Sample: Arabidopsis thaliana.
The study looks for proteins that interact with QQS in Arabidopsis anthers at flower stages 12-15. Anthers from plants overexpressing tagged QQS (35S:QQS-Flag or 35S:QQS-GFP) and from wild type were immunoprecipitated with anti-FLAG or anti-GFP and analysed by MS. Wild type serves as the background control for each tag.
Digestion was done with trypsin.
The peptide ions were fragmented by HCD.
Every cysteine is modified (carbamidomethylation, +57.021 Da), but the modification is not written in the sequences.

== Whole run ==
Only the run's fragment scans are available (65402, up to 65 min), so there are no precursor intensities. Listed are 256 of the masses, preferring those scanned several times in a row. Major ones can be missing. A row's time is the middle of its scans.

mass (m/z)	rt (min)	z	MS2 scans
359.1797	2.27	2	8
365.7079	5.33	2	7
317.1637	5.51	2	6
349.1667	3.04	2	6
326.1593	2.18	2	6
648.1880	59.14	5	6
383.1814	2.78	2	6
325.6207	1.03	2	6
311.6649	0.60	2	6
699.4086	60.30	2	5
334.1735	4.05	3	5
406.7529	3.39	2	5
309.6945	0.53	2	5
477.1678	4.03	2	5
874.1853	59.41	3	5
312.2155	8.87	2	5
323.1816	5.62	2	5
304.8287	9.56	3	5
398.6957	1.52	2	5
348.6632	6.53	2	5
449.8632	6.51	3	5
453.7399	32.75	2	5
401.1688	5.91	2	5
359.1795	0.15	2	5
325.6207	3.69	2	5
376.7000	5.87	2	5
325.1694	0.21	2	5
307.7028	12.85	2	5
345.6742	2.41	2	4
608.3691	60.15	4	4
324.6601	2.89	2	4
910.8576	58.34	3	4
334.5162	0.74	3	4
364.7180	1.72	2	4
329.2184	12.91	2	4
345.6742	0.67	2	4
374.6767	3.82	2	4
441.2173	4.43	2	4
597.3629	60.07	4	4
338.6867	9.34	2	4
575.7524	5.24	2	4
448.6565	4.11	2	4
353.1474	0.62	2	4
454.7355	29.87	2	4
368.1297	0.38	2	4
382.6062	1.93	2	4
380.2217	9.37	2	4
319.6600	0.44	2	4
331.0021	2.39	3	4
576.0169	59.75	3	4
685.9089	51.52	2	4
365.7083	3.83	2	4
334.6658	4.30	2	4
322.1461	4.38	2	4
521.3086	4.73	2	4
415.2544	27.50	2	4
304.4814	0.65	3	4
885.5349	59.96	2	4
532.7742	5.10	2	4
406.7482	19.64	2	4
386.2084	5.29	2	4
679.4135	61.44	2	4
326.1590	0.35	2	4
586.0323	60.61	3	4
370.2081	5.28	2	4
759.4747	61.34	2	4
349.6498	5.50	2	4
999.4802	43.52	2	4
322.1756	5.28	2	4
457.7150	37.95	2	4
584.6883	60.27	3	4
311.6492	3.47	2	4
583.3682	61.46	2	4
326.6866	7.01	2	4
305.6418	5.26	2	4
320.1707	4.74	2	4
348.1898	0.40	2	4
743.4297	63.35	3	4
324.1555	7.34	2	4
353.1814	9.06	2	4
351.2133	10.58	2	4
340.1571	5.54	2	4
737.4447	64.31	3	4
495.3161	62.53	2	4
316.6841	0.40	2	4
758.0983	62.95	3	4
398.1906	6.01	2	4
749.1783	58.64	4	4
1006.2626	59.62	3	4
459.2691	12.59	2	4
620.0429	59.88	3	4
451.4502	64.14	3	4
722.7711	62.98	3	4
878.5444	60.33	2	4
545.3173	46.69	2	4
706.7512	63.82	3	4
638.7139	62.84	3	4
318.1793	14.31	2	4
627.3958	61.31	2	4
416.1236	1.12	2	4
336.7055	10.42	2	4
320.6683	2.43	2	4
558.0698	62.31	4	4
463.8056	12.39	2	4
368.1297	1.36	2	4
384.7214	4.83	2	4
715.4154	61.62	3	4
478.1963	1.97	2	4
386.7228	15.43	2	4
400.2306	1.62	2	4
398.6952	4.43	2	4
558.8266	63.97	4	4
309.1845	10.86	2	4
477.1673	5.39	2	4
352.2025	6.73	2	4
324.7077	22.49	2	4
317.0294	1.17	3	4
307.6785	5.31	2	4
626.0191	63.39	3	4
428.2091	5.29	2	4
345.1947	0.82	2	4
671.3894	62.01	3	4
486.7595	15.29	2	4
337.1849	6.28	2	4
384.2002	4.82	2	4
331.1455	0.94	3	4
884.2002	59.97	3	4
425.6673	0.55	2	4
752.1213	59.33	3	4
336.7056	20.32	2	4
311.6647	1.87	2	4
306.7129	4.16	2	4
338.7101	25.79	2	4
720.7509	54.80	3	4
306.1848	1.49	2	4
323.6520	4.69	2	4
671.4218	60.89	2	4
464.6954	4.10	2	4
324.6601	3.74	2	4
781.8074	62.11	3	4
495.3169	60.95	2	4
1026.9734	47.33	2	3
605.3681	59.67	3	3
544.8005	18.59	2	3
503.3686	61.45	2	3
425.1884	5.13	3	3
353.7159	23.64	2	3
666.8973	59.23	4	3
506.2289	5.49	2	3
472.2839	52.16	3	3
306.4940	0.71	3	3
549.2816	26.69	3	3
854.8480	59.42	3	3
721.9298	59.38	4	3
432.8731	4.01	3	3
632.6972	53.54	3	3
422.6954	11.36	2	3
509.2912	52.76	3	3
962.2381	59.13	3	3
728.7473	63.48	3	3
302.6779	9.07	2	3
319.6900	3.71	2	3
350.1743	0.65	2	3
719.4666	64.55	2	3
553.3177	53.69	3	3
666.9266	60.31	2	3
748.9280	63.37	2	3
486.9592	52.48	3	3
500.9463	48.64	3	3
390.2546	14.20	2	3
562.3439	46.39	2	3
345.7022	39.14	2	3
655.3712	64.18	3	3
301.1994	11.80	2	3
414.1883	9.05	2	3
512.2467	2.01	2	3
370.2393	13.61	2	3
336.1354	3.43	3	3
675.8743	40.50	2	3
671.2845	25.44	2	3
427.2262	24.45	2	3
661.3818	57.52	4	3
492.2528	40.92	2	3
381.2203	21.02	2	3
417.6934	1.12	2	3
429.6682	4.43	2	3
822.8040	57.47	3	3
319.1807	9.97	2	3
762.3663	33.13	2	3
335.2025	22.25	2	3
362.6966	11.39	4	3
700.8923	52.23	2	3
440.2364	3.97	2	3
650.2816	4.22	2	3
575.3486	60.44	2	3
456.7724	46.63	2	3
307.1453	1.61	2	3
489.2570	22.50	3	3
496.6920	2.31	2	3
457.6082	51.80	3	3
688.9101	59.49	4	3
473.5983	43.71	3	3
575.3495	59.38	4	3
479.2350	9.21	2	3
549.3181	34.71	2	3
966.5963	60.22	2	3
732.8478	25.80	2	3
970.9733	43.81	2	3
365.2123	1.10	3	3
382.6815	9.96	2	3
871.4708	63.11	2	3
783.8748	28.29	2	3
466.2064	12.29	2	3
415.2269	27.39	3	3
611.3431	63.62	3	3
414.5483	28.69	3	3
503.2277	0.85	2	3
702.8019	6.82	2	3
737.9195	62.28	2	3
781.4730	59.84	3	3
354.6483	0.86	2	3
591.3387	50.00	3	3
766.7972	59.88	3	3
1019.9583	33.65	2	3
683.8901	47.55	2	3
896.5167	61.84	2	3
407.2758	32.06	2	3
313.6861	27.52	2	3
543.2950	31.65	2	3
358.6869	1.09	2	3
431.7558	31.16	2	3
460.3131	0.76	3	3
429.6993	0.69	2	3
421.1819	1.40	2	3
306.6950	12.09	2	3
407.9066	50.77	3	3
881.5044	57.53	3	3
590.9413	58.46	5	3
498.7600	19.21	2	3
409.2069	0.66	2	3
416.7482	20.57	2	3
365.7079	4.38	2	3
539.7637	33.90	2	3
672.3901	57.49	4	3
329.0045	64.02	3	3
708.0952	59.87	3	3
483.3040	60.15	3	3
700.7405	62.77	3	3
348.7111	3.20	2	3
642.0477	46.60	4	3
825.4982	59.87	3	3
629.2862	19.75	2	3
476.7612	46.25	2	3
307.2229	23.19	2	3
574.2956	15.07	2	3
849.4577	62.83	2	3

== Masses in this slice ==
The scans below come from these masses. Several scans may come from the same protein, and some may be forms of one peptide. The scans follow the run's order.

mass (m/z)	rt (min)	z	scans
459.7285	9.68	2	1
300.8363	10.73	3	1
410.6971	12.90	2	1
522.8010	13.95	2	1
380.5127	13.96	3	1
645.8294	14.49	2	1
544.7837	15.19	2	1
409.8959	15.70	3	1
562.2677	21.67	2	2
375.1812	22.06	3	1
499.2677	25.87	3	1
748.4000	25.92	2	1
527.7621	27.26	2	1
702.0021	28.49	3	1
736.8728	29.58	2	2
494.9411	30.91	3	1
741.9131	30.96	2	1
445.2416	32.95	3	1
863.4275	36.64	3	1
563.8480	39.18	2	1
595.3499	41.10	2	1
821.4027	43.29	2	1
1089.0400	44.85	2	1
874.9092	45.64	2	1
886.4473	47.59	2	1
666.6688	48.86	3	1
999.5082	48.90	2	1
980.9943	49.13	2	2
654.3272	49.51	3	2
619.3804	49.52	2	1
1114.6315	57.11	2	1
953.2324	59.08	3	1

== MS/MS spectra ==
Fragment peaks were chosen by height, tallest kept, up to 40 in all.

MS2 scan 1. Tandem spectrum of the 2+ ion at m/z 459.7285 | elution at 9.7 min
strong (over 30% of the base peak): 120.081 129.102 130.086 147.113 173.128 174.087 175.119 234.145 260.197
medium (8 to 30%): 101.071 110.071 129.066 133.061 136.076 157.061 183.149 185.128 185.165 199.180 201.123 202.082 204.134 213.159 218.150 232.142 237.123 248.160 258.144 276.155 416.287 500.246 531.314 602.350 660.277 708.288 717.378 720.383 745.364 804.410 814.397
Peptide matches:
* NSDADGVLK (99%)
Peak annotations: 147.113: y1, 129.102: y1-H2O, 260.197: y2, 130.086: y1-NH3, 174.087: a2, 602.350: y6, 717.378: y7, 416.287: y4, 202.082: b2, 531.314: y5, 804.410: y8

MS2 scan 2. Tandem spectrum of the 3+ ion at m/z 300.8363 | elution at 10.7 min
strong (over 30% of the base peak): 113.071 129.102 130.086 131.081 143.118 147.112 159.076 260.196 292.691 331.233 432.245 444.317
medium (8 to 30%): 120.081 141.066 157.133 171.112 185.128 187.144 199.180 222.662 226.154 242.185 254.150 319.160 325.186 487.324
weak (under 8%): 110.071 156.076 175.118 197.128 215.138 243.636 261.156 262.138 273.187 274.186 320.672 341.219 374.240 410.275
Peptide matches:
* IFHNELK (60%)
Peak annotations: 147.112: y1, 260.196: y2, 129.102: y1-H2O, 130.086: y1-NH3, 120.081: F immonium, 242.185: y2-H2O, 261.156: b2, 320.672: y5++, 110.071: H immonium, 243.636: y4-NH3++

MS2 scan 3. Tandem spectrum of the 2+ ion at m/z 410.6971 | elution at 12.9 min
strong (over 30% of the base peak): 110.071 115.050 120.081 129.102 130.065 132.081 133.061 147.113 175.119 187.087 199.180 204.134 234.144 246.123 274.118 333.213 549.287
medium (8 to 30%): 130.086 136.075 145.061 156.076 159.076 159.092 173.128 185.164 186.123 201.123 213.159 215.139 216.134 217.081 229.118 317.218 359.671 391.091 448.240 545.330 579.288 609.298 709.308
Peptide matches:
* DCDLIGK (99%)
Peak annotations: 129.102: y1-H2O, 204.134: y2, 147.113: y1, 130.086: y1-NH3, 545.330: y5, 317.218: y3, 391.091: b3, 186.123: y2-H2O

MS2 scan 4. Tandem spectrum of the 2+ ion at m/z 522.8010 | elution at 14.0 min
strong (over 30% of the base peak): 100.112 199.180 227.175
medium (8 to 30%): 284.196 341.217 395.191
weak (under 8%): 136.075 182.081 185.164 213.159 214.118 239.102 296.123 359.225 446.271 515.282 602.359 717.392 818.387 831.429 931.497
Peptide matches: unassigned

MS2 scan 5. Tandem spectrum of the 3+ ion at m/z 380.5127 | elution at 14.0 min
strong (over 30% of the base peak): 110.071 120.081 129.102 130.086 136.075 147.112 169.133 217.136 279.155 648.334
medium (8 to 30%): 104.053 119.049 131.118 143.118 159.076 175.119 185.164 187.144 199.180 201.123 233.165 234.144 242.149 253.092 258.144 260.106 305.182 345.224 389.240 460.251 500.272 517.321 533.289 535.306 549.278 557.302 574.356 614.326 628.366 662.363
Peptide matches:
* YDHVM[Oxidation]SMIK (50%)
* YDHVMSM[Oxidation]IK (10%)
The doubt is over which residue is modified.
Peak annotations, assuming the first: 136.075: Y immonium, 147.112: y1, 129.102: y1-H2O, 110.071: H immonium, 130.086: y1-NH3, 460.251: y4-H2O, 104.053: M immonium

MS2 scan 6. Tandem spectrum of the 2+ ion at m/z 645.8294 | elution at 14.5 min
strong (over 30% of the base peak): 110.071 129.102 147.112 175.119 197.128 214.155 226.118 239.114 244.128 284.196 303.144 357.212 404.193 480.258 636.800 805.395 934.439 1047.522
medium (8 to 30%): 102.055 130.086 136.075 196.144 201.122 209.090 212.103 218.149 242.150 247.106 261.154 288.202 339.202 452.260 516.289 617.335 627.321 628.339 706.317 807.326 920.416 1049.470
Peptide matches:
* DKIEGMTGANVR (99%)
Peak annotations: 934.439: y9, 805.395: y8, 226.118: b2-H2O, 244.128: b2, 175.119: y1, 1047.522: y10, 357.212: b3, 339.202: b3-H2O, 617.335: y6, 102.055: E immonium, 516.289: y5

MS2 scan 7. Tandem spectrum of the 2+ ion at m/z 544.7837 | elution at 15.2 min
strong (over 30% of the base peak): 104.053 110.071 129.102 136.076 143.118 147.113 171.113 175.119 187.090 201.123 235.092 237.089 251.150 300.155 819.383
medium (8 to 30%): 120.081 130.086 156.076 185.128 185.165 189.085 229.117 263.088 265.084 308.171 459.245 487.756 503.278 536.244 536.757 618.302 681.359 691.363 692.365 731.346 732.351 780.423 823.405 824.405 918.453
Peptide matches:
* GLVSNDNLEK (99%)
Peak annotations: 143.118: a2, 819.383: y7, 171.113: b2, 147.113: y1, 129.102: y1-H2O, 130.086: y1-NH3, 918.453: y8, 732.351: y6, 503.278: y4, 618.302: y5

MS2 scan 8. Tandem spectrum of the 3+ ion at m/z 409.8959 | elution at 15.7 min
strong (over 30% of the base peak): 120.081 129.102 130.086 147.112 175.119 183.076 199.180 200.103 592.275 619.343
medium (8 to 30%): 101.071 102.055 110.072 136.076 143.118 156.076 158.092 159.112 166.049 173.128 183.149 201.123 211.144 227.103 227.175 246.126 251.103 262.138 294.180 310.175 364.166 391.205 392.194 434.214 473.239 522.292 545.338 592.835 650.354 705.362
Peptide matches:
* KPEIALEHYK (60%)
Peak annotations: 129.102: y1-H2O, 147.112: y1, 130.086: y1-NH3, 136.076: Y immonium, 110.072: H immonium, 310.175: y2, 102.055: E immonium, 522.292: b5-NH3

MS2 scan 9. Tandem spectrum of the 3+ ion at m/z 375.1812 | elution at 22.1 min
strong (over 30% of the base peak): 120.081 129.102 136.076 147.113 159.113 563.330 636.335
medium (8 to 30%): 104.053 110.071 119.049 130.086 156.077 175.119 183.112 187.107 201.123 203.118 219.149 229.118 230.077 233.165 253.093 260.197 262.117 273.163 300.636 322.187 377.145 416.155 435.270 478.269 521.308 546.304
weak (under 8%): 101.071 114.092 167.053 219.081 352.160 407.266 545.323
Peptide matches:
* YDHVMSMIK (99%)
Peak annotations: 136.076: Y immonium, 147.113: y1, 129.102: y1-H2O, 260.197: y2, 110.071: H immonium, 130.086: y1-NH3, 104.053: M immonium, 416.155: b3, 478.269: y4, 352.160: int(DHV)

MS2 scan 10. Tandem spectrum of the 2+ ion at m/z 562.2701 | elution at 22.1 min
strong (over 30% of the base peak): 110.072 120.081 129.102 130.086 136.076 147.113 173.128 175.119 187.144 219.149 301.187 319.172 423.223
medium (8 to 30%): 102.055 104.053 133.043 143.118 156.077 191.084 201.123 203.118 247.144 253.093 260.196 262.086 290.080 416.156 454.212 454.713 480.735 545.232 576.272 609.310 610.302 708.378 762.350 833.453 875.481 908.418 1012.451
Same neutral mass as scan 9, in a different charge state and at about the same time. The peaks in common include that scan's b3, y1 and y2.
Peptide matches:
* YDHVMSMIK (99%)
Peak annotations: 136.076: Y immonium, 147.113: y1, 129.102: y1-H2O, 110.072: H immonium, 130.086: y1-NH3, 423.223: y7++, 416.156: b3, 104.053: M immonium, 708.378: y6, 609.310: y5, 260.196: y2, 480.735: y8++

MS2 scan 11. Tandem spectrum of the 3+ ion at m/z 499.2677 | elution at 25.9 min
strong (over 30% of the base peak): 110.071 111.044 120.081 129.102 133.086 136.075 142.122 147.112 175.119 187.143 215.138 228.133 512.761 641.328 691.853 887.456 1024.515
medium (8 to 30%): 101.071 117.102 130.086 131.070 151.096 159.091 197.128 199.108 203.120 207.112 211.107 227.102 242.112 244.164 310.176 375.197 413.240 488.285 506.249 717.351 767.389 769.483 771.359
Peptide matches:
* ITASVHGLNDIAER (99%)
Peak annotations: 512.761: y9++, 110.071: H immonium, 887.456: y8, 187.143: a2, 691.853: y13++, 215.138: b2, 175.119: y1, 641.328: y12++, 1024.515: y9, 228.133: int(LN), 488.285: y4, 197.128: b2-H2O, 375.197: y3, 717.351: y6

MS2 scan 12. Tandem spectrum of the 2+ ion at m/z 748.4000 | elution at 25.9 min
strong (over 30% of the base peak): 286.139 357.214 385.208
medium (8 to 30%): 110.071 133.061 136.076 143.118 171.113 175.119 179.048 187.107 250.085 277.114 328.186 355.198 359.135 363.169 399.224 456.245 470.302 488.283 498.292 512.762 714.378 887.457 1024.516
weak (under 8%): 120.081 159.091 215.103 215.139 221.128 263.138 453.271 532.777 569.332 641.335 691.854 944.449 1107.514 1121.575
The same neutral mass as scan 11, at another charge and at about the same time. The peaks in common include that scan's b2, y1, y4, y8, y9, y9++, y12++ and y13++.
Peptide matches:
* ITASVHGLNDIAER (99%)
Peak annotations: 887.457: y8, 512.762: y9++, 456.245: int(LNDI), 1024.516: y9, 175.119: y1, 110.071: H immonium, 488.283: y4, 355.198: b4-H2O, 641.335: y12++, 691.854: y13++, 215.139: b2

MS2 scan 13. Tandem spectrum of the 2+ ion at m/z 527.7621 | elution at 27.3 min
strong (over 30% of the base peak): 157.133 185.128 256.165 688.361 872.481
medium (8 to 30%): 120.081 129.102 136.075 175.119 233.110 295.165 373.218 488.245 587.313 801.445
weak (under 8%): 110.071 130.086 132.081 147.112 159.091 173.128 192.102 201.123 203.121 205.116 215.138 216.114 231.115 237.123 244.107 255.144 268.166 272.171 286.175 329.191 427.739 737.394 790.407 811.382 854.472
Peptide matches:
* YTLQWESK (90%)
Peak annotations: 136.075: Y immonium, 488.245: b4-H2O, 129.102: y1-H2O, 237.123: a2, 147.112: y1, 159.091: W immonium, 790.407: y6, 130.086: y1-NH3

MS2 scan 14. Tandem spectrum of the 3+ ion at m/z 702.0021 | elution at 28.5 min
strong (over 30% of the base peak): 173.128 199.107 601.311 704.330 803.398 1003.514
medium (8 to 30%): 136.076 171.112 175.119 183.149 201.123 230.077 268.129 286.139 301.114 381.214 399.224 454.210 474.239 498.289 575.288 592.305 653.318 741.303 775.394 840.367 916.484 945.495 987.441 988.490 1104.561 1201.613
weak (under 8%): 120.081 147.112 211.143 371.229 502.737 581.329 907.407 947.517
Peptide matches:
* GVHFHNSQPLFVSGGDDYK (90%)
Peak annotations: 741.303: y7, 454.210: b8++, 987.441: y9, 136.076: Y immonium, 840.367: y8, 907.407: b8, 120.081: F immonium, 502.737: b9++, 147.112: y1
Likely also present: SLPTSLVETGQNR (2+), giving 175.119: y1, 201.123: b2, 399.224: b4, 474.239: y4, 575.288: y5, 704.330: y6, 803.398: y7, 916.484: y8, 1003.514: y9, 1104.561: y10, 1201.613: y11

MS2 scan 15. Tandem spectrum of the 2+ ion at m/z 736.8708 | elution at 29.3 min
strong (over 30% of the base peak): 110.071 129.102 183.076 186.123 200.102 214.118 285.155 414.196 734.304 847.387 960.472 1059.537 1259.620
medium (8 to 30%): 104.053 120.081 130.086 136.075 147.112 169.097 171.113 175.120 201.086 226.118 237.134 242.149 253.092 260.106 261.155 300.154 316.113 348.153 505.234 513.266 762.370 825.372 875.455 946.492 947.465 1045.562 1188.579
Peptide matches:
* NVAEVIINDNSER (99%)
Peak annotations: 186.123: a2, 214.118: b2, 960.472: y8, 847.387: y7, 183.076: int(AE-H2O), 1259.620: y11, 414.196: b4, 285.155: b3, 734.304: y6, 1059.537: y9, 300.154: int(VAE), 201.086: int(AE), 1188.579: y10, 175.120: y1, 513.266: b5, 505.234: y4, 171.113: int(VA)

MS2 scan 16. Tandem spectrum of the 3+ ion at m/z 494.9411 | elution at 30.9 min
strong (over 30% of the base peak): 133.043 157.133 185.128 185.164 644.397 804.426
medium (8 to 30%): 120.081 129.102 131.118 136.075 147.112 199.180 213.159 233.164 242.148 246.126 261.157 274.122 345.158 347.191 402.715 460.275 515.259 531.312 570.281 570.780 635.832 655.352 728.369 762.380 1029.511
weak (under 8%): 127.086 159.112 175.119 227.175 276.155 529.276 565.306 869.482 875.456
Peptide matches:
* LVLQCTLHETIR (90%)
Peak annotations: 185.164: a2, 133.043: C(cam) immonium, 570.780: y9-NH3++, 213.159: b2, 635.832: y10++, 570.281: y9-H2O++, 655.352: y5, 1029.511: y8, 515.259: y8++, 175.119: y1, 869.482: y7
Likely also present: ALCLALAEK (2+), giving 147.112: y1, 185.128: b2, 276.155: y2, 345.158: b3, 347.191: y3, 460.275: y4, 529.276: b5, 531.312: y5, 644.397: y6, 804.426: y7

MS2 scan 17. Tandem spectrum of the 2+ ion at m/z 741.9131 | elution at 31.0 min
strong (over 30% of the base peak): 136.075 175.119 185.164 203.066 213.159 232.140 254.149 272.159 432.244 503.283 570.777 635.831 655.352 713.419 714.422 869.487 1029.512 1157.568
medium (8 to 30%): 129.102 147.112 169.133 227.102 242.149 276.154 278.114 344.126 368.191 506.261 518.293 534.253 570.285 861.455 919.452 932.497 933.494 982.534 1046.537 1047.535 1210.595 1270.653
Same neutral mass as scan 16, at another charge and at about the same time. Shared peaks include scan 16's b2, y1, y5, y7, y8 and y10++.
Peptide matches:
* LVLQCTLHETIR (90%)
Peak annotations: 213.159: b2, 185.164: a2, 635.831: y10++, 1029.512: y8, 175.119: y1, 655.352: y5, 869.487: y7, 570.777: y9-NH3++, 1157.568: y9, 1270.653: y10, 518.293: y4, 570.285: y9-H2O++
Likely also present: ASIYNAM[Oxidation]PLAGVEK (2+), giving 147.112: y1, 272.159: b3, 276.154: y2, 432.244: y4, 503.283: y5, 713.419: y7

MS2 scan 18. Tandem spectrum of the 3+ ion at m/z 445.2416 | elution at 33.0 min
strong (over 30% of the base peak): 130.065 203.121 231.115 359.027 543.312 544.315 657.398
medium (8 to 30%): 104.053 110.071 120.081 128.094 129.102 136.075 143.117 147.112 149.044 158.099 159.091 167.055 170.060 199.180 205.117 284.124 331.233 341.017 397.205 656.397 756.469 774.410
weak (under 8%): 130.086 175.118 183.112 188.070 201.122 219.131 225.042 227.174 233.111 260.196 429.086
Peptide matches:
* LLDAFGADDLKR (65%)
Peak annotations: 120.081: F immonium, 199.180: a2, 774.410: y7, 227.174: b2, 175.118: y1

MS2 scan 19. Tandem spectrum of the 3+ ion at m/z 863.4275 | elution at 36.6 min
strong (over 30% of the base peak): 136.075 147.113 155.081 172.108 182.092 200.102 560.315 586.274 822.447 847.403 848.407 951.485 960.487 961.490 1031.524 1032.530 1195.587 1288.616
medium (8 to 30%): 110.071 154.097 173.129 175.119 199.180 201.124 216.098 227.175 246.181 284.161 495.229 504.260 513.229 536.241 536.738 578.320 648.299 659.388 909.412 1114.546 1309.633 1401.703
Peptide matches: no peptide assigned

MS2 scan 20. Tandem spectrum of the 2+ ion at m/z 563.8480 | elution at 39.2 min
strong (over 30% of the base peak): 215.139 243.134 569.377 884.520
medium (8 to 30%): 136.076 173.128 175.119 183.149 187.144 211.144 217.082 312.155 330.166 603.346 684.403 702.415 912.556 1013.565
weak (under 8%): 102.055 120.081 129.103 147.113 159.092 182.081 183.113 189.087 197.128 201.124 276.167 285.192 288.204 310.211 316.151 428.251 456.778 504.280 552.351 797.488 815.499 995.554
Peptide matches:
* TIPLVVVETR (99%)
Peak annotations: 215.139: b2, 187.144: a2, 684.403: y6-H2O, 702.415: y6, 330.166: int(VET), 912.556: y8, 175.119: y1, 312.155: int(VET-H2O), 603.346: y5, 456.778: y8++, 797.488: y7-H2O, 102.055: E immonium, 310.211: int(PLV), 504.280: y4, 815.499: y7, 276.167: y2, 197.128: b2-H2O

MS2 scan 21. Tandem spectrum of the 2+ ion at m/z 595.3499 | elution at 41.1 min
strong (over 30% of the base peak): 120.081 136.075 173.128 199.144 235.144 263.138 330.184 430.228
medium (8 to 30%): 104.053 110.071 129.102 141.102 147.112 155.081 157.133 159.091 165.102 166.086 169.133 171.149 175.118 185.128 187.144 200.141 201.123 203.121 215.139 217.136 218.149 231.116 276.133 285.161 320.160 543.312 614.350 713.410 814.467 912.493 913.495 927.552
Peptide matches:
* VYLTVALPDAK (90%)
Peak annotations: 136.075: Y immonium, 235.144: a2, 263.138: b2, 430.228: y4, 614.350: y6, 201.123: y2-NH3, 187.144: int(LT-CO), 814.467: y8, 218.149: y2, 129.102: y1-H2O, 215.139: int(LT), 157.133: int(AL-CO), 147.112: y1, 927.552: y9, 200.141: y2-H2O, 543.312: y5, 185.128: int(AL)

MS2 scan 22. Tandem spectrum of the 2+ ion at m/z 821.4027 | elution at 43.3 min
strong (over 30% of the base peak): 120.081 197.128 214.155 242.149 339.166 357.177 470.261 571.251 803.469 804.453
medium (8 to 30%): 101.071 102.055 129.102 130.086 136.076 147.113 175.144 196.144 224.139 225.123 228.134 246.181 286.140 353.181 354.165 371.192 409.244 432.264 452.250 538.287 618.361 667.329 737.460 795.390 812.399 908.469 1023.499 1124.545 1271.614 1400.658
Peptide matches:
* QLEFTDIQEEYVK (99%)
Peak annotations: 357.177: int(DIQ), 214.155: a2, 120.081: F immonium, 242.149: b2, 147.113: y1, 136.076: Y immonium, 1124.545: y9, 225.123: b2-NH3, 371.192: b3, 812.399: precursor-H2O++, 246.181: y2, 224.139: b2-H2O, 354.165: b3-NH3, 1023.499: y8, 102.055: E immonium, 101.071: a1, 1400.658: y11, 1271.614: y10, 795.390: y6, 908.469: y7, 129.102: y1-H2O, 130.086: y1-NH3, 353.181: b3-H2O, 409.244: y3, 538.287: y4, 667.329: y5

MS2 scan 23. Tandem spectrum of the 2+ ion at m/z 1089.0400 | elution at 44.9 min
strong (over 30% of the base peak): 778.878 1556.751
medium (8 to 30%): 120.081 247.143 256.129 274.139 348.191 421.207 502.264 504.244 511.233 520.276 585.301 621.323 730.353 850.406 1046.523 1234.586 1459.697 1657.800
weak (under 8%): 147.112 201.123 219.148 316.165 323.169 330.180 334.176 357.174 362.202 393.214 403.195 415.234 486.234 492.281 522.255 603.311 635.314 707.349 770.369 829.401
Peptide matches:
* SSVFVTPPQGMPVSQSWSQK (99%)
Peak annotations: 778.878: y14++, 1556.751: y14, 1046.523: y9, 256.129: b3-H2O, 274.139: b3, 421.207: b4, 511.233: int(PPQGM), 1459.697: y13, 247.143: int(VF), 348.191: int(FVT), 730.353: y13++, 1657.800: y15, 850.406: y7, 502.264: b5-H2O, 621.323: b6, 520.276: b5, 1234.586: y11, 120.081: F immonium, 362.202: y3, 403.195: b4-H2O, 393.214: a4, 603.311: b6-H2O, 829.401: y15++, 323.169: int(PPQ), 635.314: y5, 201.123: int(VT), 492.281: a5, 219.148: int(VF-CO), 316.165: int(SVF-H2O), 147.112: y1, 334.176: int(SVF), 330.180: int(FVT-H2O), 770.369: y14-NH3++

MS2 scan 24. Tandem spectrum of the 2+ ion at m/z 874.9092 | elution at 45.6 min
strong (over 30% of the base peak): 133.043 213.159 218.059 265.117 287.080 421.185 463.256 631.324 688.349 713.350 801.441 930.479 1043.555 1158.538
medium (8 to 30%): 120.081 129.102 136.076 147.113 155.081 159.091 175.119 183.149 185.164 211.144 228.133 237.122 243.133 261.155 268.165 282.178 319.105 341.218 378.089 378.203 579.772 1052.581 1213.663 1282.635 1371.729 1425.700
Peptide matches:
* GCCGTGLLELGPLCNK (99%)
Peak annotations: 688.349: y6, 631.324: y5, 133.043: C(cam) immonium, 421.185: y3, 1043.555: y9, 930.479: y8, 218.059: b2, 261.155: y2, 1213.663: y11, 268.165: int(LGP), 129.102: y1-H2O, 147.113: y1, 211.144: int(PL), 155.081: int(GP), 1371.729: y13, 183.149: int(PL-CO), 243.133: int(LE), 378.089: b3, 319.105: int(CGT)

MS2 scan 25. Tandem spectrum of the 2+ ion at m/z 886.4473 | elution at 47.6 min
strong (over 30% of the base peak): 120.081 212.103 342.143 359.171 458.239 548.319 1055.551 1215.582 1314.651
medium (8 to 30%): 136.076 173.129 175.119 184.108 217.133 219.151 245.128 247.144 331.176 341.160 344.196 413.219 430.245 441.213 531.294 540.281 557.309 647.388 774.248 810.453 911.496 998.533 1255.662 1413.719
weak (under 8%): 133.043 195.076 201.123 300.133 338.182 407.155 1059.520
Peptide matches:
* NPFVVCGSTYVPIYR (99%)
Peak annotations: 359.171: b3, 1314.651: y11, 548.319: y4, 1215.582: y10, 120.081: F immonium, 212.103: b2, 458.239: b4, 1055.551: y9, 342.143: b3-NH3, 441.213: b4-NH3, 341.160: b3-H2O, 1413.719: y12, 245.128: int(PF), 344.196: int(PFV), 175.119: y1, 557.309: b5, 430.245: a4, 184.108: a2, 540.281: b5-NH3, 136.076: Y immonium, 911.496: y7, 247.144: int(FV), 647.388: y5, 219.151: int(FV-CO), 998.533: y8, 810.453: y6, 331.176: a3, 531.294: y4-NH3, 217.133: int(PF-CO), 195.076: b2-NH3, 133.043: C(cam) immonium, 338.182: y2

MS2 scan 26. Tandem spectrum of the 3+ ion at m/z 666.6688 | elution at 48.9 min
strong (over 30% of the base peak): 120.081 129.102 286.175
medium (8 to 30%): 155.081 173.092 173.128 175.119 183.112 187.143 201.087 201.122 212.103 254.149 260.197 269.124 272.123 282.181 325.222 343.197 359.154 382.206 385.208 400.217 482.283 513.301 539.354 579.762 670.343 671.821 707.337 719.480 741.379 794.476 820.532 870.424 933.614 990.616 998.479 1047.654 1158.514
Peptide matches:
* ISAAEIAAICQEAGMHAVR (99%)
Peak annotations: 343.197: b4, 173.128: a2, 1158.514: y10, 254.149: b3-H2O, 183.112: b2-H2O, 201.122: b2, 741.379: y7, 359.154: int(SAAE), 707.337: y13++, 670.343: y6, 998.479: y9, 579.762: y10++, 870.424: y8, 272.123: int(AAE), 671.821: y12++, 175.119: y1, 385.208: int(AAEI), 482.283: y4

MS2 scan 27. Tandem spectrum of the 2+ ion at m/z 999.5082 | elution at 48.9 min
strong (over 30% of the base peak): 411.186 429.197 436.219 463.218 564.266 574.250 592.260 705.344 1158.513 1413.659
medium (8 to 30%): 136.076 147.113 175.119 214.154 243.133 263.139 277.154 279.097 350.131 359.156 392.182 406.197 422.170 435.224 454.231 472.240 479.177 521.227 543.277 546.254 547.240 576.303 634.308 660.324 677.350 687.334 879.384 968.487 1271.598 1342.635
Peptide matches:
* ISAAEIAAICQEAGMHAVR (90%)
Peak annotations: 1158.513: y10, 1413.659: y13, 472.240: b5, 1342.635: y12, 1271.598: y11, 175.119: y1, 454.231: b5-H2O

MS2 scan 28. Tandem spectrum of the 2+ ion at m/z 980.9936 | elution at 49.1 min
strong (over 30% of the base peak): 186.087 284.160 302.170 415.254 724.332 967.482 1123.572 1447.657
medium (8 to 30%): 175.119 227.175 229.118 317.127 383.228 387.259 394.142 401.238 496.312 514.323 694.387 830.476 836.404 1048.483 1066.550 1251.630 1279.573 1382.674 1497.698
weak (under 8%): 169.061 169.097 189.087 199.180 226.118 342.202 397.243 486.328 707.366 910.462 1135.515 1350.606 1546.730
Peptide matches:
* STIIVPAGSSPDEGWAAFR (99%)
Peak annotations: 1447.657: y14, 415.254: b4, 302.170: b3, 284.160: b3-H2O, 724.332: y14++, 387.259: a4, 175.119: y1, 1048.483: y9, 514.323: b5, 227.175: int(II), 836.404: y7, 1279.573: y12, 496.312: b5-H2O, 1546.730: y15, 486.328: a5, 397.243: b4-H2O, 707.366: y6, 1350.606: y13, 1135.515: y10, 199.180: int(II-CO), 226.118: int(PAG), 189.087: b2, 169.097: int(PA)
Likely also present: GQMFDMQGVGSEGTTFLR (2+), giving 186.087: b2, 317.127: b3, 694.387: y6, 910.462: y8, 967.482: y9, 1066.550: y10, 1123.572: y11, 1251.630: y12, 1382.674: y13, 1497.698: y14

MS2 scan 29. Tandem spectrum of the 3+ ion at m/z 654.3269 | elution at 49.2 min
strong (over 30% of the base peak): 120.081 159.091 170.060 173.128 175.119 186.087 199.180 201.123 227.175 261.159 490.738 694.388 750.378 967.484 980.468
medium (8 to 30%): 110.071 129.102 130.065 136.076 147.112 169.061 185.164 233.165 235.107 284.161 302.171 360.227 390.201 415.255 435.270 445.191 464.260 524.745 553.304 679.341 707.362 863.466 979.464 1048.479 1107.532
Same neutral mass as scan 28, in a different charge state and at about the same time. Recurring here: scan 28's b3, b4, y1, y6 and y9.
Peptide matches:
* STIIVPAGSSPDEGWAAFR (90%)
Peak annotations: 120.081: F immonium, 159.091: W immonium, 175.119: y1, 284.161: b3-H2O, 302.171: b3, 1048.479: y9, 415.255: b4, 464.260: y4, 707.362: y6, 524.745: y9++

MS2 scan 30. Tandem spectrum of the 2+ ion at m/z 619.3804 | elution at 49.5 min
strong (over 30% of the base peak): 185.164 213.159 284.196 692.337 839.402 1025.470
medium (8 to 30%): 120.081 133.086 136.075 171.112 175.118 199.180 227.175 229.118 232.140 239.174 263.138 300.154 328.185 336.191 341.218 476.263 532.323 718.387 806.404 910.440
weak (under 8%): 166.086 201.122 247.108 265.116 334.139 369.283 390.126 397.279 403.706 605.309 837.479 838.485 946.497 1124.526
Peptide matches: unknown

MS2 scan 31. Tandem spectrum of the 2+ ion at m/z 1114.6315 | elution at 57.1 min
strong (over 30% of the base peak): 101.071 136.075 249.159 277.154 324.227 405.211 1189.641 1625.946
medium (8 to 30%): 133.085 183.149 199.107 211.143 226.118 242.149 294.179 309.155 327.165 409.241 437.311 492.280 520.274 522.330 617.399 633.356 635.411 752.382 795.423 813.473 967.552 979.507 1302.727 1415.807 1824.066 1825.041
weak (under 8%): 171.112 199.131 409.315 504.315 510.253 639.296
Peptide matches:
* YIQPTPILLPINILEDFTK (99%)
Peak annotations: 1189.641: y10, 249.159: a2, 101.071: Q immonium, 405.211: b3, 277.154: b2, 1625.946: y14, 324.227: int(PIL), 136.075: Y immonium, 1302.727: y11, 1415.807: y12, 967.552: y17-H2O++, 211.143: int(PI), 183.149: int(PI-CO), 327.165: int(QPT), 409.241: int(PTPI), 437.311: int(PILL), 635.411: int(PTPILL), 813.473: y14++, 226.118: int(QP), 522.330: int(PTPIL), 242.149: int(IQ), 199.107: int(PT), 309.155: int(QPT-H2O), 752.382: y6, 979.507: y8, 171.112: int(PT-CO), 510.253: y4, 639.296: y5

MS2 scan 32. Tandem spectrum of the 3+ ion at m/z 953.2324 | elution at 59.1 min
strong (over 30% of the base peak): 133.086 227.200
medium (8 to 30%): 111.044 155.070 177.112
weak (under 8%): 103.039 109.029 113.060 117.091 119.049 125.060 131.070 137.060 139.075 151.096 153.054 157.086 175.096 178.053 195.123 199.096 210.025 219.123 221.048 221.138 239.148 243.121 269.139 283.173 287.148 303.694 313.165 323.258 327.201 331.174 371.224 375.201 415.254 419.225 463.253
Peptide matches: no reliable match

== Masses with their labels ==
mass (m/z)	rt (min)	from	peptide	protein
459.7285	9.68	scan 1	NSDADGVLK	EMB1796
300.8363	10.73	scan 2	IFHNELK (uncertain)	-
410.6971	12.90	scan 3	DCDLIGK	T6D22.8 (Q9LN08)
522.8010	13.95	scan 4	unlabelled	-
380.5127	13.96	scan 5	YDHVM[Oxidation]SMIK (only a guess)	At1g62020 (or a close relative), if the peptide is right
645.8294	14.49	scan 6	DKIEGMTGANVR	PURA1
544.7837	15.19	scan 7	GLVSNDNLEK	EMB1796
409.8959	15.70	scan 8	KPEIALEHYK (uncertain)	EMB1796, if the peptide is right
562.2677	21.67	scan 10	YDHVMSMIK	At1g62020 (or a close relative)
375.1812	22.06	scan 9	YDHVMSMIK	At1g62020 (or a close relative)
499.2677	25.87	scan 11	ITASVHGLNDIAER	At1g62020
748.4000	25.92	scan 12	ITASVHGLNDIAER	At1g62020
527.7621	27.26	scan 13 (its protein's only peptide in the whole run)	YTLQWESK	Transmembrane/coiled-coil protein (DUF726) (B3H797) (rests on one peptide)
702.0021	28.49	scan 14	GVHFHNSQPLFVSGGDDYK	At1g62020 (or a close relative)
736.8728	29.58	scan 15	NVAEVIINDNSER	AKHSDH2
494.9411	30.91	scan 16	LVLQCTLHETIR	At1g62020 (or a close relative)
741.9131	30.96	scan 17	LVLQCTLHETIR	At1g62020 (or a close relative)
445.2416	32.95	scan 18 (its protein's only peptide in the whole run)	LLDAFGADDLKR (uncertain)	hypothetical protein (A0A7G2DPA7), if the peptide is right (rests on one peptide)
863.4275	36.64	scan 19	unlabelled	-
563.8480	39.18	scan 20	TIPLVVVETR	At1g62020
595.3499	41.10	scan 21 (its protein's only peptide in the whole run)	VYLTVALPDAK	P23-2 (rests on one peptide)
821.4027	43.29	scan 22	QLEFTDIQEEYVK	RPT3
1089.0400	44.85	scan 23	SSVFVTPPQGMPVSQSWSQK	At1g62020
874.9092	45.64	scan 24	GCCGTGLLELGPLCNK	At1g20120
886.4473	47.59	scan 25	NPFVVCGSTYVPIYR	At1g62020
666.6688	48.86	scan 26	ISAAEIAAICQEAGMHAVR	RPT3
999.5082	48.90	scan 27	ISAAEIAAICQEAGMHAVR	RPT3
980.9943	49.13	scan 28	STIIVPAGSSPDEGWAAFR	PURA1
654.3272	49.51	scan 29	STIIVPAGSSPDEGWAAFR	PURA1
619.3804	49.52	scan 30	unlabelled	-
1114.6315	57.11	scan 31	YIQPTPILLPINILEDFTK	atpI
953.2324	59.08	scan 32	unlabelled	-

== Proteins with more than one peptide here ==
- Scans 1 and 7: 2 peptides of Pentatricopeptide repeat-containing protein At3g49240, mitochondrial (EMB1796, Q9M3A8). These scans cover residues 210-219 and 249-257 of its 629 residues. Scan 8 may belong here too.
- Scans 6, 28 and 29: 2 peptides of Transcription factor Pur-alpha 1 (PURA1, Q9SKZ1). These scans cover residues 131-149 and 278-289 of its 296 residues.
- Scans 9, 10, 11, 12, 14, 16, 17, 20, 23 and 25: 7 peptides of Coatomer subunit alpha-1 (At1g62020, Q94A40). These scans cover residues 56-74, 520-531, 610-618, 762-775, 898-917, 1031-1040 and 1156-1170 of its 1216 residues. 3 of the peptides could also come from a close relative. Scan 5 may belong here too.
- Scans 22, 26 and 27: 2 peptides of 26S proteasome regulatory subunit 6B homolog (RPT3, Q9SEI4). These scans cover residues 40-52 and 360-378 of its 408 residues.